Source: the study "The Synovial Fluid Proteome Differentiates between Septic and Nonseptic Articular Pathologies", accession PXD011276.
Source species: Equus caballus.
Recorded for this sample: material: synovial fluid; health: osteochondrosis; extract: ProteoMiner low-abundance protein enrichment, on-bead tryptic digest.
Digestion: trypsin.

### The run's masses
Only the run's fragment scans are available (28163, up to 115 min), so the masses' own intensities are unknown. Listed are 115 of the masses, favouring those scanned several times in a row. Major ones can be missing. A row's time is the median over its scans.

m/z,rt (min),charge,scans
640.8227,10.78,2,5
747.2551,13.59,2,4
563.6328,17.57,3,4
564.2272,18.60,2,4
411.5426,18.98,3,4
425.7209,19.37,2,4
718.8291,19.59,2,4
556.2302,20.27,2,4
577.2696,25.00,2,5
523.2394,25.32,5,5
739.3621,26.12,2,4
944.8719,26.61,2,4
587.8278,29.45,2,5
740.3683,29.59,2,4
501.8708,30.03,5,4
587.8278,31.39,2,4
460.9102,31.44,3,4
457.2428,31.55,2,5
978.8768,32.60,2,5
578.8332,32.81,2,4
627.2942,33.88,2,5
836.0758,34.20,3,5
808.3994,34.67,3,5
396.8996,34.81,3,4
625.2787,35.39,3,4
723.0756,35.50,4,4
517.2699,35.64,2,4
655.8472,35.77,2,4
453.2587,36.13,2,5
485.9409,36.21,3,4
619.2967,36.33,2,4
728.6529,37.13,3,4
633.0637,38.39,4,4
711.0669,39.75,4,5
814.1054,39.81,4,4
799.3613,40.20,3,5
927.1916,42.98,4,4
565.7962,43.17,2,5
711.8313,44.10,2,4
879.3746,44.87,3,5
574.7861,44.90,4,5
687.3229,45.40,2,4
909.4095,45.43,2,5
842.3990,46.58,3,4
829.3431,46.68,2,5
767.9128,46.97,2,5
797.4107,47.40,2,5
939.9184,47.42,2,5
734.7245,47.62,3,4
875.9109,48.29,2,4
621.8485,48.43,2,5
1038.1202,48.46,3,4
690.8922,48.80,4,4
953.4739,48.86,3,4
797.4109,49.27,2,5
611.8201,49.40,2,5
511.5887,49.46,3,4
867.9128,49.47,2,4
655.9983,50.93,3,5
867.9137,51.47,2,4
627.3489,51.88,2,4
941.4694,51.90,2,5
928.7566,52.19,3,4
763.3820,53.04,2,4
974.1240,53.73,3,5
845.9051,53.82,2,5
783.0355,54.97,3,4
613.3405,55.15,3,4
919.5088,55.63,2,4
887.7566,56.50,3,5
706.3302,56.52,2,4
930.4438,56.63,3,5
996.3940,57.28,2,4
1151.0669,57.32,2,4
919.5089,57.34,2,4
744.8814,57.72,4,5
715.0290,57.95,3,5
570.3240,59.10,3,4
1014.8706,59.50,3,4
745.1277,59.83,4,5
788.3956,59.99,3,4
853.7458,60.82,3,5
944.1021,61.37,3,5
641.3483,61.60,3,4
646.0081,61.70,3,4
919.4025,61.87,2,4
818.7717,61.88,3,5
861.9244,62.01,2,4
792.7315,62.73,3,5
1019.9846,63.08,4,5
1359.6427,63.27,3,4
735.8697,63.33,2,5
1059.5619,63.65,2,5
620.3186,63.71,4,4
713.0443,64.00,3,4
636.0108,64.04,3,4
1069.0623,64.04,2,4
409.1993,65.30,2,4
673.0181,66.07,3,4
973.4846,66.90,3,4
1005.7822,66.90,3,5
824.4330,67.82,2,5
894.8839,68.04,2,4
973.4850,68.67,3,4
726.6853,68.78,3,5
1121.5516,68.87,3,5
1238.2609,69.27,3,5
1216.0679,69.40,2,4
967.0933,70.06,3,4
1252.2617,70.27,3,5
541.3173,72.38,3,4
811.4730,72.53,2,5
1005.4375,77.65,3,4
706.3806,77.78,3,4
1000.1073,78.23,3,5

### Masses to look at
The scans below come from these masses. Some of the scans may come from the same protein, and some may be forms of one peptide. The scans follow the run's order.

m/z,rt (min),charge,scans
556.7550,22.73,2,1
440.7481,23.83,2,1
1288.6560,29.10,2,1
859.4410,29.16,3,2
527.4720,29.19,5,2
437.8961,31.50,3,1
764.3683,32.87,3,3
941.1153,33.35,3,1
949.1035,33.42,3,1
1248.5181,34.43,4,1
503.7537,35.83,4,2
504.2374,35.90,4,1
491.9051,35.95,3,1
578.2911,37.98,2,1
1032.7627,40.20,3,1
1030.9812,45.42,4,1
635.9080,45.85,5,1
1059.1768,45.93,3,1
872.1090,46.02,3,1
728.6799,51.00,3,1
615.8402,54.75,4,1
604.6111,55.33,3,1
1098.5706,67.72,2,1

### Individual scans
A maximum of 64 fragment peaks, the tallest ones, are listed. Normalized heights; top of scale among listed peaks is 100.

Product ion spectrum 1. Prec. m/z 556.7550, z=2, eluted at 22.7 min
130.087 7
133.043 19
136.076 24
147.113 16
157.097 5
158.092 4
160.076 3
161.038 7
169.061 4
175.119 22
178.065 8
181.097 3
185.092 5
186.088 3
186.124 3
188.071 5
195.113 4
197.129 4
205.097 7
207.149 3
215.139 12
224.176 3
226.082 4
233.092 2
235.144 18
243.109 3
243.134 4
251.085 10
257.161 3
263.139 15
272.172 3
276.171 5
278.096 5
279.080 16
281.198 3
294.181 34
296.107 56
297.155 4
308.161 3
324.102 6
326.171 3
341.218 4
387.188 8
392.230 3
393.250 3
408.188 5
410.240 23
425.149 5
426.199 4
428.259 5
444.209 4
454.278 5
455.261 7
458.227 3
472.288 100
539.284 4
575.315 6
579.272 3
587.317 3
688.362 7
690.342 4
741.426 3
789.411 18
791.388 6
Labelled peaks:
- a1+, 133.04
- imm(Y), 136.08
- y1-NH3+, 158.09
- y1+, 175.12
- y2-NH3+, 257.16
- a2+, 296.11
- b2+, 324.10
- b3+, 425.15
- y4-H2O+, 454.28
- y4-NH3+, 455.26
- y4+, 472.29
- y5+, 587.32
- y6+, 688.36
- y7+, 789.41
Matches: {"C[Carbamidomethyl]YTTDPTVR": "99%"}

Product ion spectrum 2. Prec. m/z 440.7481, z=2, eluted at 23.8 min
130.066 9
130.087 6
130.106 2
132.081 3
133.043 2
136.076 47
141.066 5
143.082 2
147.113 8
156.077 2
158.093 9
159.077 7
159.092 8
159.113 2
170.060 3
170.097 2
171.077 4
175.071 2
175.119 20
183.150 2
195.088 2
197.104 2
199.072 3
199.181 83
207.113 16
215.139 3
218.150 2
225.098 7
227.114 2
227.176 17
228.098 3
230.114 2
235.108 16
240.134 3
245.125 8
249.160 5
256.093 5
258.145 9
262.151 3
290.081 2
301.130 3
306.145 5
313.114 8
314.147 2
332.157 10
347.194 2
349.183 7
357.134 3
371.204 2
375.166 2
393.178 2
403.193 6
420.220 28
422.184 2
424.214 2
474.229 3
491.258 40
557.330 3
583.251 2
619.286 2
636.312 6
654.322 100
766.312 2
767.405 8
Labelled peaks:
- imm(Y), 136.08
- internal-AS-H2O, 141.07
- internal-AA, 143.08
- y1-NH3+, 158.09
- internal-AS, 159.08
- internal-SS, 175.07
- y1+, 175.12
- a2+, 199.18
- internal-YA-CO, 207.11
- b2+, 227.18
- internal-AAS, 230.11
- internal-YA, 235.11
- y2-NH3+, 245.13
- y2+, 262.15
- internal-YAA, 306.15
- y3-NH3+, 332.16
- y3+, 349.18
- internal-YAAS, 393.18
- y4-NH3+, 403.19
- y4+, 420.22
- y5-NH3+, 474.23
- y5+, 491.26
- y6-H2O+, 636.31
- y6+, 654.32
- y7+, 767.41
Matches: {"LIYAASSR": "99%"}

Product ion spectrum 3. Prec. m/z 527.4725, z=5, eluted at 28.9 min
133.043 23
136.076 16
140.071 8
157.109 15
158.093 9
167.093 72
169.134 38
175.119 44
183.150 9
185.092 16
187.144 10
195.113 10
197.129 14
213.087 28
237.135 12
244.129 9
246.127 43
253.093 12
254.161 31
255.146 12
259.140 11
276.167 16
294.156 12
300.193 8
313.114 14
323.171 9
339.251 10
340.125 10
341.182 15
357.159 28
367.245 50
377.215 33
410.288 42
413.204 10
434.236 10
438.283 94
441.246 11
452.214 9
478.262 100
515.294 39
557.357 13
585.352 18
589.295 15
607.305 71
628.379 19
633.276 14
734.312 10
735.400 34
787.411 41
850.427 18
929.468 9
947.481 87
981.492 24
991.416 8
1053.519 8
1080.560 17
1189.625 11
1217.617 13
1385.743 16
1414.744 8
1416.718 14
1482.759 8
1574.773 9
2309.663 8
Labelled peaks:
- imm(C(cam)), 133.04
- y1-H2O+, 157.11
- y1-NH3+, 158.09
- internal-PV-CO, 169.13
- y1+, 175.12
- internal-PD-CO, 185.09
- internal-PV, 197.13
- internal-PD, 213.09
- b2-NH3+, 237.14
- internal-DK, 244.13
- b2+, 254.16
- y2-NH3+, 259.14
- y2+, 276.17
- internal-H[Carbamidomethyl]V, 294.16
- a3+, 339.25
- internal-PDK, 341.18
- internal-PVC[Carbamidomethyl], 357.16
- b3+, 367.25
- y3+, 377.22
- a4+, 410.29
- b4+, 438.28
- y4+, 478.26
- a5+, 557.36
- b5+, 585.35
- y5-H2O+, 589.30
- y5+, 607.31
- y6+, 735.40
- b7+, 787.41
- y7+, 850.43
- y8-H2O+, 929.47
- y8+, 947.48
- b8+, 981.49
- b9+, 1080.56
- a10+, 1189.63
- b10+, 1217.62
- y12+, 1416.72
Matches: {"RPIAFSDH[Carbamidomethyl]VHPVC[Carbamidomethyl]LPDKETTTR": "75%"}

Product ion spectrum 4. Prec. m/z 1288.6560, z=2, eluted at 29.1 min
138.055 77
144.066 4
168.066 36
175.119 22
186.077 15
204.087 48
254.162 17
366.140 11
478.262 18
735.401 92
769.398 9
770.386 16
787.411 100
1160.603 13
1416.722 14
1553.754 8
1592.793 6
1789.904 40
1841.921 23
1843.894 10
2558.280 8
Labelled peaks:
- y1+, 175.12
- b2+, 254.16
- y4+, 478.26
- y6+, 735.40
- b7-H2O+, 769.40
- b7-NH3+, 770.39
- b7+, 787.41
- b10+, 1160.60
- y12+, 1416.72
- y15+, 1789.90
- b16+, 1841.92
Matches: {"RPIAFSDHVHPVC[Carbamidomethyl]LPDKETTTR": "90%"}

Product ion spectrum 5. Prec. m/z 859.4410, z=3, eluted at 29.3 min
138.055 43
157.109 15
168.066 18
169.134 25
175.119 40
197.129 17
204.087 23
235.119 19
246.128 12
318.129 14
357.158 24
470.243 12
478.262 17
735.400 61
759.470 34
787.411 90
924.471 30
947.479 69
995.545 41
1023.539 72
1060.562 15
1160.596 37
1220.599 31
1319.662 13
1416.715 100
The same neutral mass as scan 4, in a different charge state and at about the same time. Shared peaks include scan 4's b7+, b10+, y1+, y4+, y6+ and y12+.
Labelled peaks:
- y1-H2O+, 157.11
- internal-PV-CO, 169.13
- y1+, 175.12
- internal-PV, 197.13
- internal-HP, 235.12
- internal-PVC[Carbamidomethyl], 357.16
- internal-PVC[Carbamidomethyl]L, 470.24
- y4+, 478.26
- y6+, 735.40
- b7+, 787.41
- b8+, 924.47
- y8+, 947.48
- a9+, 995.55
- b9+, 1023.54
- y9+, 1060.56
- b10+, 1160.60
- y10+, 1220.60
- y11+, 1319.66
- y12+, 1416.72
Matches: {"RPIAFSDHVHPVC[Carbamidomethyl]LPDKETTTR": "99%"}

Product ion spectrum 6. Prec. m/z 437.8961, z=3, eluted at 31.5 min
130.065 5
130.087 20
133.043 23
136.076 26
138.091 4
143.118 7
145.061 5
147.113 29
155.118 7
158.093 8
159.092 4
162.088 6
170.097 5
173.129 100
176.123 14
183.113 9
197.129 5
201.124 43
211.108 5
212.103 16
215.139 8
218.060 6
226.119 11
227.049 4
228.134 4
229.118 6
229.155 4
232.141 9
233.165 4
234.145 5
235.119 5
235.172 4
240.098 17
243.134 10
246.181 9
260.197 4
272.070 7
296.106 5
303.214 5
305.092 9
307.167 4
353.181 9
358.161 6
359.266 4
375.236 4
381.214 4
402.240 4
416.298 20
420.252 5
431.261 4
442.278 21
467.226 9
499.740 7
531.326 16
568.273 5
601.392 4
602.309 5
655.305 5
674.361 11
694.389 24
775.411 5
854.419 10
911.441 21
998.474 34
Labelled peaks:
- imm(C(cam)), 133.04
- imm(Y), 136.08
- internal-SG, 145.06
- y1-NH3+, 158.09
- a2+, 173.13
- b2-H2O+, 183.11
- b2+, 201.12
- internal-GC[Carbamidomethyl], 218.06
- internal-DL, 229.12
- y2+, 303.21
- internal-SGC[Carbamidomethyl], 305.09
- y3+, 416.30
- y8++, 499.74
- y4+, 531.33
- y5+, 694.39
- y6+, 854.42
- y7+, 911.44
- y8+, 998.47
Matches: {"LSISGC[Carbamidomethyl]YDLKR": "99%"}

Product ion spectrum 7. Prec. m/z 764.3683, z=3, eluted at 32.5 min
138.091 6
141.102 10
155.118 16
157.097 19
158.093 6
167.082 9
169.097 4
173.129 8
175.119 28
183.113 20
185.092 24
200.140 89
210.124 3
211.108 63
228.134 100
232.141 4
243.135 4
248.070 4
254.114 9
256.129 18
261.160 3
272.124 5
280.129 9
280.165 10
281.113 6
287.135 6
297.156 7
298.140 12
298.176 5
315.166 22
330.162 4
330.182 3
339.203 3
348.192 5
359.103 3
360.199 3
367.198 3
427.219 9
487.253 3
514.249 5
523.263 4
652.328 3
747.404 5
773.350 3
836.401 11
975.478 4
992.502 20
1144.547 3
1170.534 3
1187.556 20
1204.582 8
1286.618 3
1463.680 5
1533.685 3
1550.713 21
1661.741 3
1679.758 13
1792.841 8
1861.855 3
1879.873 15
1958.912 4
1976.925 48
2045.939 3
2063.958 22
Labelled peaks:
- internal-SP-CO, 157.10
- y1-NH3+, 158.09
- internal-SP-H2O, 167.08
- y1+, 175.12
- internal-SP, 185.09
- a2+, 200.14
- b2-H2O+, 210.12
- b2-NH3+, 211.11
- b2+, 228.13
- y2+, 232.14
- internal-LE, 243.14
- internal-SC[Carbamidomethyl], 248.07
- internal-SPS-H2O, 254.11
- internal-SPS, 272.12
- internal-LSP-H2O, 280.17
- b3-H2O+, 297.16
- b3-NH3+, 298.14
- internal-LSP, 298.18
- b3+, 315.17
- y3+, 360.20
- internal-PSLE, 427.22
- internal-PSLES, 514.25
- y4+, 523.26
- y11++, 652.33
- y7+, 836.40
- y8-NH3+, 975.48
- y8+, 992.50
- y10-NH3+, 1187.56
- y10+, 1204.58
- y11-NH3+, 1286.62
- y12+, 1463.68
- y13-NH3+, 1533.69
- y13+, 1550.71
- y14-H2O+, 1661.74
- y14+, 1679.76
- y15+, 1792.84
- y16-H2O+, 1861.86
- y16+, 1879.87
- y17-H2O+, 1958.91
- y17+, 1976.93
- y18-H2O+, 2045.94
- y18+, 2063.96
Matches: {"NLSPSLESC[Carbamidomethyl]VPDRGQQYQGR": "99%"}

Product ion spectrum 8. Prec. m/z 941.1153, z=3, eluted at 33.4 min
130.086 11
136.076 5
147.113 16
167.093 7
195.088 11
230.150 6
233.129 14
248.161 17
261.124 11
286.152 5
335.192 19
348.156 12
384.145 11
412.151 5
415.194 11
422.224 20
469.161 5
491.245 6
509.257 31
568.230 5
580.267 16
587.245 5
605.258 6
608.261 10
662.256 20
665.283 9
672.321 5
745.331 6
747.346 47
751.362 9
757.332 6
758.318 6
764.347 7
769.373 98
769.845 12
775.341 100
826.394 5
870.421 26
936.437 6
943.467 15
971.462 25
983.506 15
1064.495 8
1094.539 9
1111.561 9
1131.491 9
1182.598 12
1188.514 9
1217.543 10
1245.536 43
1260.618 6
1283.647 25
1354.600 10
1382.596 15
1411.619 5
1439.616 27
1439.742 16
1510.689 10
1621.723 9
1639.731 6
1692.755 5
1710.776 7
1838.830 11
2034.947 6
Labelled peaks:
- y1-NH3+, 130.09
- imm(Y), 136.08
- y1+, 147.11
- internal-GH-CO, 167.09
- internal-GH, 195.09
- y2-H2O+, 230.15
- internal-PY-CO, 233.13
- y2+, 248.16
- internal-PY, 261.12
- b2+, 286.15
- y3+, 335.19
- internal-PYS, 348.16
- b3+, 415.19
- y4+, 422.22
- y5-H2O+, 491.25
- y5+, 509.26
- internal-PVC[Carbamidomethyl]GGH, 608.26
- b5+, 662.26
- y6+, 672.32
- a6+, 747.35
- y7-H2O+, 751.36
- b6-H2O+, 757.33
- b6-NH3+, 758.32
- y7+, 769.37
- b14++, 769.85
- b6+, 775.34
- y8+, 870.42
- a8+, 943.47
- b8+, 971.46
- y9+, 983.51
- y10-NH3+, 1094.54
- y10+, 1111.56
- b9+, 1131.49
- y11+, 1182.60
- b10+, 1188.51
- a11+, 1217.54
- b11+, 1245.54
- y12+, 1283.65
- a12+, 1354.60
- b12+, 1382.60
- a13+, 1411.62
- b13+, 1439.62
- y14+, 1439.74
- b15-H2O+, 1621.72
- b15+, 1639.73
- b16-H2O+, 1692.76
- b16+, 1710.78
- b17+, 1838.83
- b19-H2O+, 2034.95
Matches: {"REEC[Carbamidomethyl]SIPVC[Carbamidomethyl]GGHGVTAQLTPYSSSTK": "99%"}

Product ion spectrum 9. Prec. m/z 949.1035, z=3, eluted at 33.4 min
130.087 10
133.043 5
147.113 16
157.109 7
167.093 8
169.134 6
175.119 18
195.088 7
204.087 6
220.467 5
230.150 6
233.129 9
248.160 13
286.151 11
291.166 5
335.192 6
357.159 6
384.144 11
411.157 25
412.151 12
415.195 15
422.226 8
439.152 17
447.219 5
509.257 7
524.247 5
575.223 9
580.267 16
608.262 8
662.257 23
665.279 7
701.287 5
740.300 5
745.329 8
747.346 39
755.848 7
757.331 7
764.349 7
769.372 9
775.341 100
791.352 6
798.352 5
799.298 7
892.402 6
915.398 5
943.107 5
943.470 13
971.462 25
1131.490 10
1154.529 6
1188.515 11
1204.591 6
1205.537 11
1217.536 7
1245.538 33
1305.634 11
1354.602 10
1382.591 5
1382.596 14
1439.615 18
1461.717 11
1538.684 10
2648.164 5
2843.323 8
Labelled peaks: none
Matches: not identified

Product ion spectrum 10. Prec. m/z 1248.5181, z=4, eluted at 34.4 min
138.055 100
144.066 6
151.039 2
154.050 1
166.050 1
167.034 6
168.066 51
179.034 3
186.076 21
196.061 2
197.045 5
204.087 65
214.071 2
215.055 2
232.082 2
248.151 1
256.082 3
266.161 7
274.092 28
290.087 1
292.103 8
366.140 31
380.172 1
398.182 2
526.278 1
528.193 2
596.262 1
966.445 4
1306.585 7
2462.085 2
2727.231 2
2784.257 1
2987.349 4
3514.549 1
Labelled peaks: none
Matches: no peptide assigned

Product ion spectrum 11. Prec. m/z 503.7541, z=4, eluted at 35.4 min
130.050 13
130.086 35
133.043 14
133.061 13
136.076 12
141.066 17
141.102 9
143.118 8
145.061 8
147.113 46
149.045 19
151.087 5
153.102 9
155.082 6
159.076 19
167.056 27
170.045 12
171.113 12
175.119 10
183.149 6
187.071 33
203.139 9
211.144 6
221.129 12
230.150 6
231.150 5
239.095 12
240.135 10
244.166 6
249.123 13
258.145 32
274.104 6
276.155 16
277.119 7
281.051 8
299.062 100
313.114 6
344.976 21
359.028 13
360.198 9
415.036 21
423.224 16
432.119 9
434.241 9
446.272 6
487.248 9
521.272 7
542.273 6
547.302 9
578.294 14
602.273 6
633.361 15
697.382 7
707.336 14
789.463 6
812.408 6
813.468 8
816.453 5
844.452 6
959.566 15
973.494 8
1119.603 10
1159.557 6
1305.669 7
Labelled peaks:
- y1-NH3+, 130.09
- imm(C(cam)), 133.04
- y1+, 147.11
- b2+, 230.15
- y2-H2O+, 258.15
- internal-SGE, 274.10
- y2+, 276.16
- y3+, 423.22
- b4+, 434.24
- internal-C[Carbamidomethyl]GLR, 487.25
- b5+, 521.27
- b6+, 578.29
- y5+, 633.36
- b7+, 707.34
- y6+, 789.46
- y8+, 959.57
- y9+, 1119.60
- y11+, 1305.67
Matches: {"KTFGSGEADC[Carbamidomethyl]GLRPLFEK": "99%"}

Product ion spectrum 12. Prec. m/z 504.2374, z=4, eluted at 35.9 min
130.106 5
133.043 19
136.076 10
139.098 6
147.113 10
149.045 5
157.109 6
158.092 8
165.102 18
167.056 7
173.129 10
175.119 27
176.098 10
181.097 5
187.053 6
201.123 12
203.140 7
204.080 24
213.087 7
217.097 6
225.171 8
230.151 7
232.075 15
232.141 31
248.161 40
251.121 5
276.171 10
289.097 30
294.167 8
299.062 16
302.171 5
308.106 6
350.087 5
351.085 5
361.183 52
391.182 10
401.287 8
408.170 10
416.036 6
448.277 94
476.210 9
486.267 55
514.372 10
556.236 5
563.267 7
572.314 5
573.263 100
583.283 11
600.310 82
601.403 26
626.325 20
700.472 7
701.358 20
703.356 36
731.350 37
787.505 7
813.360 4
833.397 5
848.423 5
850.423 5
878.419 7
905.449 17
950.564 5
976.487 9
Labelled peaks:
- imm(C(cam)), 133.04
- y1-H2O+, 157.11
- y1-NH3+, 158.09
- y1+, 175.12
- y3++, 181.10
- internal-C[Carbamidomethyl]A-CO, 204.08
- internal-PD, 213.09
- internal-C[Carbamidomethyl]A, 232.08
- y2+, 232.14
- internal-FK, 276.17
- internal-C[Carbamidomethyl]AG, 289.10
- internal-FC[Carbamidomethyl], 308.11
- y3+, 361.18
- y4+, 476.21
- b4+, 486.27
- y5-NH3+, 556.24
- a5+, 572.31
- y5+, 573.26
- b5-NH3+, 583.28
- b5+, 600.31
- y6+, 701.36
- a6+, 703.36
- b6+, 731.35
- y7+, 848.42
- a7+, 850.42
- b7+, 878.42
- y8+, 905.45
- y9+, 976.49
Matches: {"RITDNMFC[Carbamidomethyl]AGFKPDEGR": "99%"}

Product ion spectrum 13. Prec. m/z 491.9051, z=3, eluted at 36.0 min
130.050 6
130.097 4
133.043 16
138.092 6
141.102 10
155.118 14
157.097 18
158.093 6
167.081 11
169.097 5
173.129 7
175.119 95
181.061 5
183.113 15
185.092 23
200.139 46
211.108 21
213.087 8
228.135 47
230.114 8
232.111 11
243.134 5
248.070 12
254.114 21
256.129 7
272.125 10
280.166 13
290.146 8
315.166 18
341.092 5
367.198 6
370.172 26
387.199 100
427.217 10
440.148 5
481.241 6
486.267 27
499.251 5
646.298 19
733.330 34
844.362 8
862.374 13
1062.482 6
Relative to scan 7, this peptide measures about 817.39 Da lighter. Recurring here: that scan's b2+, b3+ and y1+. Moved by the same mass: scan 7's y10+ to 387.20 (y3+ here), y12+ to 646.30 (y5+ here), y13+ to 733.33 (y6+ here), y14+ to 862.37 (y7+ here), y16+ to 1062.48 (y9+ here).
Labelled peaks:
- imm(C(cam)), 133.04
- internal-SP-CO, 157.10
- y1-NH3+, 158.09
- internal-SP-H2O, 167.08
- y1+, 175.12
- internal-SP, 185.09
- a2+, 200.14
- b2-NH3+, 211.11
- internal-PD, 213.09
- b2+, 228.14
- internal-LE, 243.13
- internal-SC[Carbamidomethyl], 248.07
- internal-SPS-H2O, 254.11
- internal-SPS, 272.13
- y2+, 290.15
- b3+, 315.17
- y3-NH3+, 370.17
- y3+, 387.20
- internal-PSLE, 427.22
- b5-H2O+, 481.24
- y4+, 486.27
- b5+, 499.25
- y5+, 646.30
- y6+, 733.33
- y7-H2O+, 844.36
- y7+, 862.37
- y9+, 1062.48
Matches: {"NLSPSLESC[Carbamidomethyl]VPDR": "99%"}

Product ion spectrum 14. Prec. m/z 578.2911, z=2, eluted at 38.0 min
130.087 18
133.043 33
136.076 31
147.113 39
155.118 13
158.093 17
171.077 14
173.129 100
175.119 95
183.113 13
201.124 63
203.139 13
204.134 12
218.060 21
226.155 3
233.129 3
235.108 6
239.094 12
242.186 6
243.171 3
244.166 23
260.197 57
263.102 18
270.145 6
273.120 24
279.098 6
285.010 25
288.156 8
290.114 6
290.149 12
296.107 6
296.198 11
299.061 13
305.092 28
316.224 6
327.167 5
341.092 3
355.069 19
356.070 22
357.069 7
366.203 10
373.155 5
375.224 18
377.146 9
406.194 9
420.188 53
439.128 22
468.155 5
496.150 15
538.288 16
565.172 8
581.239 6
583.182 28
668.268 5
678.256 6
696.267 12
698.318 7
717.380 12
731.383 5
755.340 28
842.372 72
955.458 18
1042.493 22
Against scan 6, the neutral mass is about 156.10 Da lighter. The peaks in common include that scan's b2+. Shifted by that mass: scan 6's y2+ to 147.11 (y1+ here), y3+ to 260.20 (y2+ here), y4+ to 375.22 (y3+ here), y5+ to 538.29 (y4+ here), y6+ to 698.32 (y5+ here).
Labelled peaks:
- y1-NH3+, 130.09
- imm(C(cam)), 133.04
- imm(Y), 136.08
- y1+, 147.11
- a2+, 173.13
- b2-H2O+, 183.11
- b2+, 201.12
- internal-GC[Carbamidomethyl], 218.06
- y2-H2O+, 242.19
- y2-NH3+, 243.17
- y2+, 260.20
- internal-SIS-H2O, 270.15
- internal-YD, 279.10
- internal-SIS, 288.16
- b3-H2O+, 296.20
- internal-SGC[Carbamidomethyl], 305.09
- y3+, 375.22
- internal-C[Carbamidomethyl]YD, 439.13
- internal-SGC[Carbamidomethyl]Y, 468.16
- internal-GC[Carbamidomethyl]YD, 496.15
- y4+, 538.29
- y5+, 698.32
- y6+, 755.34
- y7+, 842.37
- y8+, 955.46
- y9+, 1042.49
Matches: {"LSISGC[Carbamidomethyl]YDLK": "99%"}

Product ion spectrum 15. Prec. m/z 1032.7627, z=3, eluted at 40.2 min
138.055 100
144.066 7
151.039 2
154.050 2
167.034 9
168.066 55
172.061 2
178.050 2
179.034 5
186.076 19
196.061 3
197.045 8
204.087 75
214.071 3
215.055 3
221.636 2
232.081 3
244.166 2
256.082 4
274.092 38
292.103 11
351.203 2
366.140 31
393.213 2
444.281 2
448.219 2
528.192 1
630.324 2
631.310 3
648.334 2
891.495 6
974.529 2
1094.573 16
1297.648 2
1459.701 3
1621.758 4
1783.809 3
Labelled peaks:
- oxonium HexNAc fragment, 138.06
- oxonium HexNAc fragment, 144.07
- oxonium HexNAc-2H2O, 168.07
- oxonium HexNAc-H2O, 186.08
- oxonium HexNAc, 204.09
- y2+, 244.17
- oxonium NeuAc-H2O, 274.09
- oxonium NeuAc, 292.10
- oxonium HexHexNAc, 366.14
- y4+, 444.28
- b4+, 448.22
- oxonium Hex2HexNAc, 528.19
- b6-H2O+, 630.32
- b6-NH3+, 631.31
- b6+, 648.33
- Y0+, 891.50
- Y1+, 1094.57
- Y2+, 1297.65
- Y3+, 1459.70
- Y4+, 1621.76
- Y5+, 1783.81
Matches: {"YAN[Glycan:HexNAc4Hex5NeuAc2]VSLPK": "90%"}

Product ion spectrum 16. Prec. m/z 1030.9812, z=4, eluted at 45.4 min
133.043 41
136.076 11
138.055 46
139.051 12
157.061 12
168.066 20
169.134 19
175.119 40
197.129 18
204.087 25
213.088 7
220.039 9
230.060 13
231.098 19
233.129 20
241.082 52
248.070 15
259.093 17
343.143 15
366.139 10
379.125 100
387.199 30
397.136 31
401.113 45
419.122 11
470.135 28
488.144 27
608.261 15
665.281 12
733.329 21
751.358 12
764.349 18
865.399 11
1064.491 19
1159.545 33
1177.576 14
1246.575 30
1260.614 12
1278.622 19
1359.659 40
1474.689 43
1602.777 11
Compared with scan 13, this peptide measures about 2647.20 Da heavier. The peaks in common include scan 13's y1+, y3+ and y6+.
Labelled peaks:
- imm(C(cam)), 133.04
- imm(Y), 136.08
- internal-PV-CO, 169.13
- y1+, 175.12
- internal-PV, 197.13
- internal-PD, 213.09
- internal-C[Carbamidomethyl]S-H2O, 230.06
- a2+, 231.10
- b2-H2O+, 241.08
- internal-C[Carbamidomethyl]S, 248.07
- b2+, 259.09
- y3+, 387.20
- b3-H2O+, 401.11
- b3+, 419.12
- b4-H2O+, 488.14
- internal-PVC[Carbamidomethyl]GGH, 608.26
- y6+, 733.33
- y19++, 1064.49
- y10+, 1159.55
- y11+, 1246.58
- y12+, 1359.66
- y13+, 1474.69
- y14+, 1602.78
Matches: {"EEC[Carbamidomethyl]SIPVC[Carbamidomethyl]GGHGVTAQLTPYSSSTKN[Deamidated]LSPSLESC[Carbamidomethyl]VPDR": "85%"}

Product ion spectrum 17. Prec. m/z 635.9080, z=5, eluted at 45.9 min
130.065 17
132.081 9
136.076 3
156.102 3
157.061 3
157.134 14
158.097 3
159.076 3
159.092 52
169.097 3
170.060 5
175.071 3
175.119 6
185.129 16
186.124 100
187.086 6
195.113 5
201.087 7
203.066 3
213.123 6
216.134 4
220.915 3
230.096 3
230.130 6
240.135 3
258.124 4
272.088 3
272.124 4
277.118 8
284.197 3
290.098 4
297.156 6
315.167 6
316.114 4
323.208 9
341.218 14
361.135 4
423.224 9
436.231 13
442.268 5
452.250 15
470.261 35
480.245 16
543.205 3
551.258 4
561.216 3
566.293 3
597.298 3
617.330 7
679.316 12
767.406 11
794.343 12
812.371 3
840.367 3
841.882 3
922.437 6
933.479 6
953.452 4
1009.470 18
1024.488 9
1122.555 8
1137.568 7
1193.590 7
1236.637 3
Labelled peaks:
- a2+, 157.13
- imm(W), 159.09
- y1+, 175.12
- b2+, 185.13
- internal-SSD-H2O, 272.09
- internal-AEA, 272.12
- b3+, 284.20
- internal-SSD, 290.10
- internal-DAE, 316.11
- internal-ASSD, 361.14
- y3+, 436.23
- y4+, 551.26
- y10++, 597.30
- y5+, 679.32
- b8+, 767.41
- y6+, 794.34
- y15++, 841.88
- y7+, 922.44
- y8+, 1009.47
- b10+, 1024.49
- y9+, 1122.56
- b11+, 1137.57
- y10+, 1193.59
- b12+, 1236.64
Matches: {"LAVTTHGSPC[Carbamidomethyl]LVWASSDAEALSKDQDFNR": "99%"}

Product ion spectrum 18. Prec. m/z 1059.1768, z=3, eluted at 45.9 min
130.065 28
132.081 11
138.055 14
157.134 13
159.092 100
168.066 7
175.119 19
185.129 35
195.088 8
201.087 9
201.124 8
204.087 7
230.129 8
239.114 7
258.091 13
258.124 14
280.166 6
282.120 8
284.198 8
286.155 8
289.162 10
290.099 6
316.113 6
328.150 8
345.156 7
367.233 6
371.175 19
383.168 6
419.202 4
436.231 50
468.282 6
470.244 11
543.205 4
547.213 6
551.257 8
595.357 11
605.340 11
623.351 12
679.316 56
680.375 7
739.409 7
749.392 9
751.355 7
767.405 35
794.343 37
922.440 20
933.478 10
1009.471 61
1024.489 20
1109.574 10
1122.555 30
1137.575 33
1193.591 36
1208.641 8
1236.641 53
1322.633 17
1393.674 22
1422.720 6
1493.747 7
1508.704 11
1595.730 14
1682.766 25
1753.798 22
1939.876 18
The same neutral mass as scan 17, at another charge and at about the same time. Recurring here: scan 17's y3+, y4+, y5+, y6+, y7+, y8+, y9+ and y10+.
Labelled peaks:
- a2+, 157.13
- imm(W), 159.09
- y1+, 175.12
- b2+, 185.13
- internal-HG, 195.09
- internal-AE, 201.09
- internal-VT, 201.12
- internal-WA-CO, 230.13
- internal-TH, 239.11
- internal-PC[Carbamidomethyl], 258.09
- internal-WA, 258.12
- internal-HGS, 282.12
- b3+, 284.20
- internal-VW, 286.16
- y2+, 289.16
- internal-SSD, 290.10
- internal-DAE, 316.11
- internal-WAS, 345.16
- b4-H2O+, 367.23
- internal-PC[Carbamidomethyl]L, 371.18
- internal-THGS, 383.17
- y3-NH3+, 419.20
- y3+, 436.23
- b5-H2O+, 468.28
- internal-PC[Carbamidomethyl]LV, 470.24
- y4+, 551.26
- a6+, 595.36
- b6-H2O+, 605.34
- b6+, 623.35
- y5+, 679.32
- b7+, 680.38
- a8+, 739.41
- b8-H2O+, 749.39
- b8+, 767.41
- y6+, 794.34
- y7+, 922.44
- y8+, 1009.47
- b10+, 1024.49
- a11+, 1109.57
- y9+, 1122.56
- b11+, 1137.58
- y10+, 1193.59
- a12+, 1208.64
- b12+, 1236.64
- y11+, 1322.63
- y12+, 1393.67
- b13+, 1422.72
- b14+, 1493.75
- y13+, 1508.70
- y14+, 1595.73
- y15+, 1682.77
- y16+, 1753.80
- y17+, 1939.88
Matches: {"LAVTTHGSPC[Carbamidomethyl]LVWASSDAEALSKDQDFNR": "99%"}

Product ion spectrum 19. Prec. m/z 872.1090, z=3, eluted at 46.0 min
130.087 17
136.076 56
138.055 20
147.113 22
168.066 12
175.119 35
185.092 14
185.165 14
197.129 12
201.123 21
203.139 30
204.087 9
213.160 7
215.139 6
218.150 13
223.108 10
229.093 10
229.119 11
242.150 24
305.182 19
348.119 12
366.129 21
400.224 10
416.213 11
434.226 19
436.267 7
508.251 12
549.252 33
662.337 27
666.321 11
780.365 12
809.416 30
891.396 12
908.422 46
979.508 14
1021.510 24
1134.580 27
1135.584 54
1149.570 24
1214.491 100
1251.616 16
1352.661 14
Labelled peaks:
- y1-NH3+, 130.09
- y1+, 147.11
- a2+, 185.17
- internal-LT-H2O, 197.13
- y2-NH3+, 201.12
- b2+, 213.16
- internal-LT, 215.14
- y2+, 218.15
- internal-GNG, 229.09
- internal-ID, 229.12
- internal-QL, 242.15
- y3+, 305.18
- y4-H2O+, 416.21
- y4+, 434.23
- y5+, 549.25
- y6+, 662.34
- b6+, 666.32
- b7+, 780.37
- b8-NH3+, 891.40
- b8+, 908.42
- y9+, 979.51
- b9+, 1021.51
- b10+, 1149.57
- y12+, 1251.62
- y13+, 1352.66
Matches: {"VLNHSDNQLQLTTGNGLFIDESAK": "99%"}

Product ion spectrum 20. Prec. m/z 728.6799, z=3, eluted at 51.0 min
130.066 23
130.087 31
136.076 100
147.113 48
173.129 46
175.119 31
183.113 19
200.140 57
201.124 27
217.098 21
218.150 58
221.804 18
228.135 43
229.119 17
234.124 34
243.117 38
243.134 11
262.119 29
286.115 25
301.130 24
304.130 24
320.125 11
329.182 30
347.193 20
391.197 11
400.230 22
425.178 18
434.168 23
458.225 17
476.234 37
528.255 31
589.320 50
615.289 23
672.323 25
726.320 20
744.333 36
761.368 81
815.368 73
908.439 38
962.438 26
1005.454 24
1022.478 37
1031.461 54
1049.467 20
Labelled peaks:
- y1-NH3+, 130.09
- imm(Y), 136.08
- y1+, 147.11
- a2+, 200.14
- y2-NH3+, 201.12
- y2+, 218.15
- b2+, 228.14
- internal-DI, 229.12
- internal-NF-CO, 234.12
- internal-IE, 243.13
- internal-NF, 262.12
- internal-YH, 301.13
- internal-FGD, 320.13
- y3-H2O+, 329.18
- y3+, 347.19
- b3+, 391.20
- internal-HSEA, 425.18
- internal-NFGD, 434.17
- y4-H2O+, 458.23
- y4+, 476.23
- b4+, 528.26
- y5+, 589.32
- b5+, 615.29
- b6-H2O+, 726.32
- b6+, 744.33
- y7+, 761.37
- b7+, 815.37
- y8+, 908.44
- b8+, 962.44
- y9-NH3+, 1005.45
- y9+, 1022.48
- b9-H2O+, 1031.46
- b9+, 1049.47
Matches: {"NLYHSEAFSINFGDIEEAK": "99%"}

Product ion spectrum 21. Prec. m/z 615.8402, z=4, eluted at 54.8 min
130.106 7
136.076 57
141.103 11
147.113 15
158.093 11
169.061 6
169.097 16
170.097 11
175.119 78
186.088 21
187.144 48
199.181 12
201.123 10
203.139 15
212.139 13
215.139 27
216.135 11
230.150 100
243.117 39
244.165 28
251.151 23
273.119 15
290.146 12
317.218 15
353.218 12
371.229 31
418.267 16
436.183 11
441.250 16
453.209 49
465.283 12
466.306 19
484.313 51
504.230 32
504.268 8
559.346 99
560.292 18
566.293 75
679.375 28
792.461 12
Labelled peaks:
- imm(Y), 136.08
- y1-NH3+, 158.09
- y1+, 175.12
- a2+, 187.14
- b2+, 215.14
- internal-LH, 251.15
- y2-NH3+, 273.12
- y2+, 290.15
- y3-NH3+, 436.18
- y3+, 453.21
- b4+, 465.28
- y4+, 566.29
- y5+, 679.38
- y6+, 792.46
Matches: {"TLLHTNVEFNRPFVLIIYDR": "90%"}

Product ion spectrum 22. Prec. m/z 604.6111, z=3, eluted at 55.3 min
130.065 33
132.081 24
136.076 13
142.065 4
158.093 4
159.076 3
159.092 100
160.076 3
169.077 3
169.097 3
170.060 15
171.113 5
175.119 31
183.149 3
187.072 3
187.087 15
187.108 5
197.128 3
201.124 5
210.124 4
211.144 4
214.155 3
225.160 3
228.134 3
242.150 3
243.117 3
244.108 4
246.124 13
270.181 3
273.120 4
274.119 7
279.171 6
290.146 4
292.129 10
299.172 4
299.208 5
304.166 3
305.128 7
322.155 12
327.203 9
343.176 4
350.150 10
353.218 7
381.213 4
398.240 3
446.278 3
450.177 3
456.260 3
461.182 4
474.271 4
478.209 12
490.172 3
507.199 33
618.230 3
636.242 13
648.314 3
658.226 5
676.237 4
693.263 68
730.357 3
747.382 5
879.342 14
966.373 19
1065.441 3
Labelled peaks:
- imm(Y), 136.08
- y1-NH3+, 158.09
- internal-GE-CO, 159.08
- imm(W), 159.09
- internal-VS-H2O, 169.10
- internal-IG, 171.11
- y1+, 175.12
- internal-GE, 187.07
- internal-VS, 187.11
- internal-QI-CO, 214.16
- internal-QI, 242.15
- internal-WG, 244.11
- internal-SW-CO, 246.12
- internal-IGV, 270.18
- y2-NH3+, 273.12
- internal-SW, 274.12
- y2+, 290.15
- internal-YQ, 292.13
- internal-QIG, 299.17
- a2+, 322.16
- b2+, 350.15
- internal-QIGV, 398.24
- y3+, 450.18
- b3-NH3+, 461.18
- b3+, 478.21
- y4-NH3+, 490.17
- y4+, 507.20
- y5-H2O+, 618.23
- y5+, 636.24
- b5+, 648.31
- y6-NH3+, 676.24
- y6+, 693.26
- b6-NH3+, 730.36
- b6+, 747.38
- y7+, 879.34
- y8+, 966.37
- y9+, 1065.44
Matches: {"WYQIGVVSWGEGC[Carbamidomethyl]DR": "99%"}

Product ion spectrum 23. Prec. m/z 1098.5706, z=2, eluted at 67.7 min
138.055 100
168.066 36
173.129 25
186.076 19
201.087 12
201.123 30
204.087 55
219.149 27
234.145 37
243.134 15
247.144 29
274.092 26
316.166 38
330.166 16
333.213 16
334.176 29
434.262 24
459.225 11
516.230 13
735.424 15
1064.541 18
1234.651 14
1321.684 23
Labelled peaks:
- internal-SL-CO, 173.13
- internal-EA, 201.09
- internal-SL, 201.12
- a2+, 219.15
- y2+, 234.15
- internal-LE, 243.13
- b2+, 247.14
- b3-H2O+, 316.17
- internal-SLE, 330.17
- y3+, 333.21
- b3+, 334.18
- y4+, 434.26
- y7+, 735.42
- y10+, 1064.54
- y12+, 1234.65
- y13+, 1321.68
Matches: {"VFSLEADLSGIAEETSLTVSK": "90%"}

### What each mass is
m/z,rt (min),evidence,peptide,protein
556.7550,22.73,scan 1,C[Carbamidomethyl]YTTDPTVR,Prothrombin (F7BFJ1)
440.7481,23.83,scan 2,LIYAASSR,Ig-like domain-containing protein (A0A9L0R052)
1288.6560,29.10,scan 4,RPIAFSDHVHPVC[Carbamidomethyl]LPDKETTTR,Prothrombin (F7BFJ1)
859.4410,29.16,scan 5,RPIAFSDHVHPVC[Carbamidomethyl]LPDKETTTR,Prothrombin (F7BFJ1)
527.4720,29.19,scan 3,RPIAFSDH[Carbamidomethyl]VHPVC[Carbamidomethyl]LPDKETTTR (uncertain),"Prothrombin (F7BFJ1), if the peptide is right"
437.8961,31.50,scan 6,LSISGC[Carbamidomethyl]YDLKR,SERPINA1
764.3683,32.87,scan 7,NLSPSLESC[Carbamidomethyl]VPDRGQQYQGR,Prothrombin (F7BFJ1)
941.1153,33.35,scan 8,REEC[Carbamidomethyl]SIPVC[Carbamidomethyl]GGHGVTAQLTPYSSSTK,Prothrombin (F7BFJ1)
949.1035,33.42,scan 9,unknown,-
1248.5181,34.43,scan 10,unknown,-
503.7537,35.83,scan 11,KTFGSGEADC[Carbamidomethyl]GLRPLFEK,Prothrombin (F7BFJ1)
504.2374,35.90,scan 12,RITDNMFC[Carbamidomethyl]AGFKPDEGR,Prothrombin (F7BFJ1)
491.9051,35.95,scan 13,NLSPSLESC[Carbamidomethyl]VPDR,Prothrombin (F7BFJ1)
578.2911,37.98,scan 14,LSISGC[Carbamidomethyl]YDLK,SERPINA1
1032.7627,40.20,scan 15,YAN[Glycan:HexNAc4Hex5NeuAc2]VSLPK,SERPINA1
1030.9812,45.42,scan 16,EEC[Carbamidomethyl]SIPVC[Carbamidomethyl]GGHGVTAQLTPYSSSTKN[Deamidated]LSPSLESC[Carbamidomethyl]VPDR,Prothrombin (F7BFJ1)
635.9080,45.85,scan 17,LAVTTHGSPC[Carbamidomethyl]LVWASSDAEALSKDQDFNR,Prothrombin (F7BFJ1)
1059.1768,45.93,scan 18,LAVTTHGSPC[Carbamidomethyl]LVWASSDAEALSKDQDFNR,Prothrombin (F7BFJ1)
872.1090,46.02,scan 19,VLNHSDNQLQLTTGNGLFIDESAK,a variant or close relative of SERPINA1
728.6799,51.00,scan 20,NLYHSEAFSINFGDIEEAK,a variant or close relative of SERPINA1
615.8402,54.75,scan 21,TLLHTNVEFNRPFVLIIYDR,a variant or close relative of SERPINA1
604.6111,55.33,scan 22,WYQIGVVSWGEGC[Carbamidomethyl]DR,Prothrombin (F7BFJ1)
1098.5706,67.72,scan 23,VFSLEADLSGIAEETSLTVSK,a variant or close relative of SERPINA1

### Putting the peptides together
- Scans 1, 4, 5, 7, 8, 11, 12, 13, 16, 17, 18 and 22: 10 peptides of Prothrombin (F2, F7BFJ1). These scans cover residues 170-253, 327-344, 470-491, 543-559 and 582-596 of its 622 residues. Scan 3 may belong here too.
- Scans 6, 14, 15, 19, 20, 21 and 23: 7 peptides of Serpin family A member 1 (SERPINA1, A0A5F5PRE7) or of its close relatives.